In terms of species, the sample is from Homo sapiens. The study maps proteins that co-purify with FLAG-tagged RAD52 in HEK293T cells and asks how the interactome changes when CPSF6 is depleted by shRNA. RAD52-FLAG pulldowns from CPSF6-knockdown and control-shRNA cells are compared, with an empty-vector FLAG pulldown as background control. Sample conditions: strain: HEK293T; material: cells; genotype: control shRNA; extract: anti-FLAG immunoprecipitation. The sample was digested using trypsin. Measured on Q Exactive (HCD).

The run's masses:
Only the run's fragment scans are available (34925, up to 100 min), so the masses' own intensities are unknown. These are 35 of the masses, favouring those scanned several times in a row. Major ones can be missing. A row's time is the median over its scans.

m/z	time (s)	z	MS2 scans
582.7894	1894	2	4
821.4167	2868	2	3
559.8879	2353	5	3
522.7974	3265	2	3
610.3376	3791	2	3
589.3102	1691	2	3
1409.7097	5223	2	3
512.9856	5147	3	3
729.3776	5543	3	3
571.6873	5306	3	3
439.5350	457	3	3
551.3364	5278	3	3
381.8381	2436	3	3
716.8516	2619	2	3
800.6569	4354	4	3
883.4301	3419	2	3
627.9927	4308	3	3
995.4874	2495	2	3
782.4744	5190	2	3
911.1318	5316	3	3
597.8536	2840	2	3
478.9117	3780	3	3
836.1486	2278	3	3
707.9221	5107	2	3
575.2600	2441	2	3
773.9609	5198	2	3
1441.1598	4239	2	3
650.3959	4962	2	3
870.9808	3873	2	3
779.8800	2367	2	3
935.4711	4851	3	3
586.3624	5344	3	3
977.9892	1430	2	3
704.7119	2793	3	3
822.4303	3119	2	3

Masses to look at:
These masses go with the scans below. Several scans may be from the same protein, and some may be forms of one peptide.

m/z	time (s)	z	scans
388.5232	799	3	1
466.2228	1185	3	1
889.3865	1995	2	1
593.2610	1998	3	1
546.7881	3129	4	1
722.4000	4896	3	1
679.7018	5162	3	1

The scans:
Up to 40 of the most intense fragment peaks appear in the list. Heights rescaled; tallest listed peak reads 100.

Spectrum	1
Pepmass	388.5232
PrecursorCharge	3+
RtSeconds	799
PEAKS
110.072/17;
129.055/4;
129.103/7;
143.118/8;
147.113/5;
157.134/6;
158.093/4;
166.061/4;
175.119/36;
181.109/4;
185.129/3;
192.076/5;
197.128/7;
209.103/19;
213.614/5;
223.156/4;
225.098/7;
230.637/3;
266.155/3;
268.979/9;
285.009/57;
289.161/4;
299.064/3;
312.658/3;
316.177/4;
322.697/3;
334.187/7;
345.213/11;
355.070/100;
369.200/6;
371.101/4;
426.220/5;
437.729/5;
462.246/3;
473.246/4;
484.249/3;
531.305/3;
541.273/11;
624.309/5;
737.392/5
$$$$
Shortlist:
1) SHGIDLDHNR | fairly high, 90%
Peaks accounted for: y1 = 175.119; y2 = 289.161; y3 = 426.220; y3++ = 213.614; b2 = 225.098; y1-NH3 = 158.093; imm(H) = 110.072

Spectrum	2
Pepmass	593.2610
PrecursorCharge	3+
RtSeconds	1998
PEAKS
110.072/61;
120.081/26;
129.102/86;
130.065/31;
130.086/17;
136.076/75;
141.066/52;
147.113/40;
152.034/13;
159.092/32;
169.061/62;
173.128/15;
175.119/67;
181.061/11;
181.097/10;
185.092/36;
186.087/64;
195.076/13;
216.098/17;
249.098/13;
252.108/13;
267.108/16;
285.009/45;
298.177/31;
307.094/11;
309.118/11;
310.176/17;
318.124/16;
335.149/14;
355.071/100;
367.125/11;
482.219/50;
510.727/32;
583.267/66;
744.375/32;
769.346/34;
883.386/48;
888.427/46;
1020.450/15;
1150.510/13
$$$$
Shortlist:
1) ANENTVEHNWTFC(+57.02)R | high, 99%
Peaks accounted for: y1 = 175.119; y2 = 335.149; y3 = 482.219; y4 = 583.267; y5 = 769.346; y6 = 883.386; y7 = 1020.450; y7++ = 510.727; b2 = 186.087; y2-NH3 = 318.124; b2-NH3 = 169.061; NT internal = 216.098; EH-H2O internal = 249.098; HN internal = 252.108; EH internal = 267.108; imm(H) = 110.072; imm(F) = 120.081; imm(W) = 159.092

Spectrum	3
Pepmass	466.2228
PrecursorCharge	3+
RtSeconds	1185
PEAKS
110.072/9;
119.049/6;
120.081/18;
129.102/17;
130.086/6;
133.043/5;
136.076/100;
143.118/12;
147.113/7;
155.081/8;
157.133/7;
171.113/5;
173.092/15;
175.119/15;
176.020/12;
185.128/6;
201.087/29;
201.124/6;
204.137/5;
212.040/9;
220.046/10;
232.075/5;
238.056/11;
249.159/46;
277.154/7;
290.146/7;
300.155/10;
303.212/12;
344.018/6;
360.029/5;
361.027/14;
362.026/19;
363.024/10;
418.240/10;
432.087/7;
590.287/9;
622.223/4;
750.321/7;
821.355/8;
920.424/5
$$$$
Shortlist:
1) YLAEVAC(+57.02)GDDRK | high, 99%
Peaks accounted for: y1 = 147.113; y2 = 303.212; y3 = 418.240; y5 = 590.287; y6 = 750.321; y7 = 821.355; y8 = 920.424; b2 = 277.154; y1-H2O = 129.102; y1-NH3 = 130.086; a2 = 249.159; VA-CO internal = 143.118; LA-CO internal = 157.133; VA internal = 171.113; AE-CO internal = 173.092; LA internal = 185.128; AE internal = 201.087; AC(+57.02) internal = 232.075; AEV internal = 300.155; imm(C(cam)) = 133.043; imm(Y) = 136.076

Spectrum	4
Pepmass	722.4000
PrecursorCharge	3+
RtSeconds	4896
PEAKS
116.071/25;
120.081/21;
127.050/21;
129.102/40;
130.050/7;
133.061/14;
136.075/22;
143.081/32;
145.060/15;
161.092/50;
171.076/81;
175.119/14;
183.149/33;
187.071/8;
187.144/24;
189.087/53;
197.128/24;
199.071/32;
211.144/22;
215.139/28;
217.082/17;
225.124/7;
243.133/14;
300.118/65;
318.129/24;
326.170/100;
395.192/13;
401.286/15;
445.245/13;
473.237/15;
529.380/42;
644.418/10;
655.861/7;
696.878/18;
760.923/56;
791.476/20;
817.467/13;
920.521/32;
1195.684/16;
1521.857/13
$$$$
Shortlist:
1) TSELTLPLDFKEFDLLRK | high, 99%
Peaks accounted for: y4 = 529.380; y5 = 644.418; y6 = 791.476; y7 = 920.521; y9 = 1195.684; y10++ = 655.861; y12++ = 760.923; y13++ = 817.467; b2 = 189.087; b3 = 318.129; y1-H2O = 129.102; b2-H2O = 171.076; b3-H2O = 300.118; a2 = 161.092; LP-CO internal = 183.149; LT-CO internal = 187.144; LT-H2O internal = 197.128; SE-H2O internal = 199.071; LP internal = 211.144; LT internal = 215.139; SE internal = 217.082; EL-H2O internal = 225.124; EL internal = 243.133; PLD internal = 326.170; PLDF internal = 473.237; imm(F) = 120.081

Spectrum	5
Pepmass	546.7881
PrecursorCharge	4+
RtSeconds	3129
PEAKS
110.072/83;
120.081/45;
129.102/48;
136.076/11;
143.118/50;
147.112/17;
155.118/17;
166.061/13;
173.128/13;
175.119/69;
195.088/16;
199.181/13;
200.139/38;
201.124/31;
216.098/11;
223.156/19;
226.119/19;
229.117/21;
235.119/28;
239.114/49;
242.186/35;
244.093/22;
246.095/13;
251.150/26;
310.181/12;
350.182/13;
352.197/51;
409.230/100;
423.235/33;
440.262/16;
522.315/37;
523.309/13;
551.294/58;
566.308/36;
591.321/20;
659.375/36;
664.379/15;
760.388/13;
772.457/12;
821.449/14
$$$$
Shortlist:
1) THLAQLQNTEEFLHLPHR | high, 99%
Peaks accounted for: y1 = 175.119; y3 = 409.230; y4 = 522.315; y5 = 659.375; y6 = 772.457; b2 = 239.114; b3 = 352.197; b4 = 423.235; b5 = 551.294; b6 = 664.379; NT internal = 216.098; HL-CO internal = 223.156; PH internal = 235.119; HL internal = 251.150; imm(H) = 110.072; imm(F) = 120.081

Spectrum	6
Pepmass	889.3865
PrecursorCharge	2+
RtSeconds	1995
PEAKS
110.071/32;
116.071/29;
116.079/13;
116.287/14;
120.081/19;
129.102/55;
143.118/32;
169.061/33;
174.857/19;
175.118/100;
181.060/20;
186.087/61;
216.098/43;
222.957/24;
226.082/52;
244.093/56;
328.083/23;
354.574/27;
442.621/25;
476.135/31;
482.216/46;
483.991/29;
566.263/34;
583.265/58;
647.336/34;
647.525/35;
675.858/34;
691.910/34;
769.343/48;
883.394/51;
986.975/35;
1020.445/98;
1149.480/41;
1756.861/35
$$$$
The same neutral mass as scan 2, at another charge and at about the same time. Recurring here: scan 2's b2, y1, y3, y4, y5, y6 and y7.
Shortlist:
1) ANENTVEHNWTFC(+57.02)R | high, 99%
Peaks accounted for: y1 = 175.118; y3 = 482.216; y4 = 583.265; y5 = 769.343; y6 = 883.394; y7 = 1020.445; y8 = 1149.480; b2 = 186.087; b2-NH3 = 169.061; NT internal = 216.098; NE-H2O internal = 226.082; NE internal = 244.093; imm(H) = 110.071; imm(F) = 120.081

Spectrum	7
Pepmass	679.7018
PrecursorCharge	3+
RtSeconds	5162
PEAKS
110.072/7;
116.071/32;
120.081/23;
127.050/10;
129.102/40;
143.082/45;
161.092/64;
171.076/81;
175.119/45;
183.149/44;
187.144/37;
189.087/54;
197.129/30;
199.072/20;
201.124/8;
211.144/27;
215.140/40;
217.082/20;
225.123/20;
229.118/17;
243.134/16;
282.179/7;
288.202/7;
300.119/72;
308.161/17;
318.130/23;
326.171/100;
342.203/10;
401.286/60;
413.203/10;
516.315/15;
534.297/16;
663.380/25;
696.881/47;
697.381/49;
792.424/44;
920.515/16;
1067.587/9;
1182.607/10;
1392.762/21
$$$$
Relative to scan 4, this peptide measures about 128.09 Da lighter. The peaks in common include that scan's b2 and b3. Shifted by that mass: scan 4's y4 to 401.286 (y3 here), y5 to 516.315 (y4 here), y6 to 663.380 (y5 here), y7 to 792.424 (y6 here), y9 to 1067.587 (y8 here).
Shortlist:
1) TSELTLPLDFKEFDLLR | high, 99%
Peaks accounted for: y1 = 175.119; y2 = 288.202; y3 = 401.286; y4 = 516.315; y5 = 663.380; y6 = 792.424; y7 = 920.515; y8 = 1067.587; y8++ = 534.297; y9 = 1182.607; y11 = 1392.762; y11++ = 696.881; b2 = 189.087; b3 = 318.130; b2-H2O = 171.076; b3-H2O = 300.119; b4-H2O = 413.203; a2 = 161.092; LP-CO internal = 183.149; LT-CO internal = 187.144; LT-H2O internal = 197.129; SE-H2O internal = 199.072; LD-CO internal = 201.124; LP internal = 211.144; LT internal = 215.140; SE internal = 217.082; EL-H2O internal = 225.123; LD internal = 229.118; EL internal = 243.134; PLD internal = 326.171; DLL internal = 342.203; imm(F) = 120.081; y11++ M+1 = 697.381

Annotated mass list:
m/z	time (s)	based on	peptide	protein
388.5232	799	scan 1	SHGIDLDHNR	SMC4
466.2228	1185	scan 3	YLAEVAC(+57.02)GDDRK	YWHAQ
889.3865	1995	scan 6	ANENTVEHNWTFC(+57.02)R	KCTD6
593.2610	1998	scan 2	ANENTVEHNWTFC(+57.02)R	KCTD6
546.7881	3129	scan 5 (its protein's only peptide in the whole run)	THLAQLQNTEEFLHLPHR	KBTBD4 (rests on one peptide)
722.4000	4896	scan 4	TSELTLPLDFKEFDLLRK	KCTD6
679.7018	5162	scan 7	TSELTLPLDFKEFDLLR	KCTD6

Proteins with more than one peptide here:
- Scans 2, 4, 6 and 7: 3 peptides of BTB/POZ domain-containing protein KCTD6 (KCTD6, Q8NC69). These scans cover residues 74-91 and 217-230 of its 237 residues.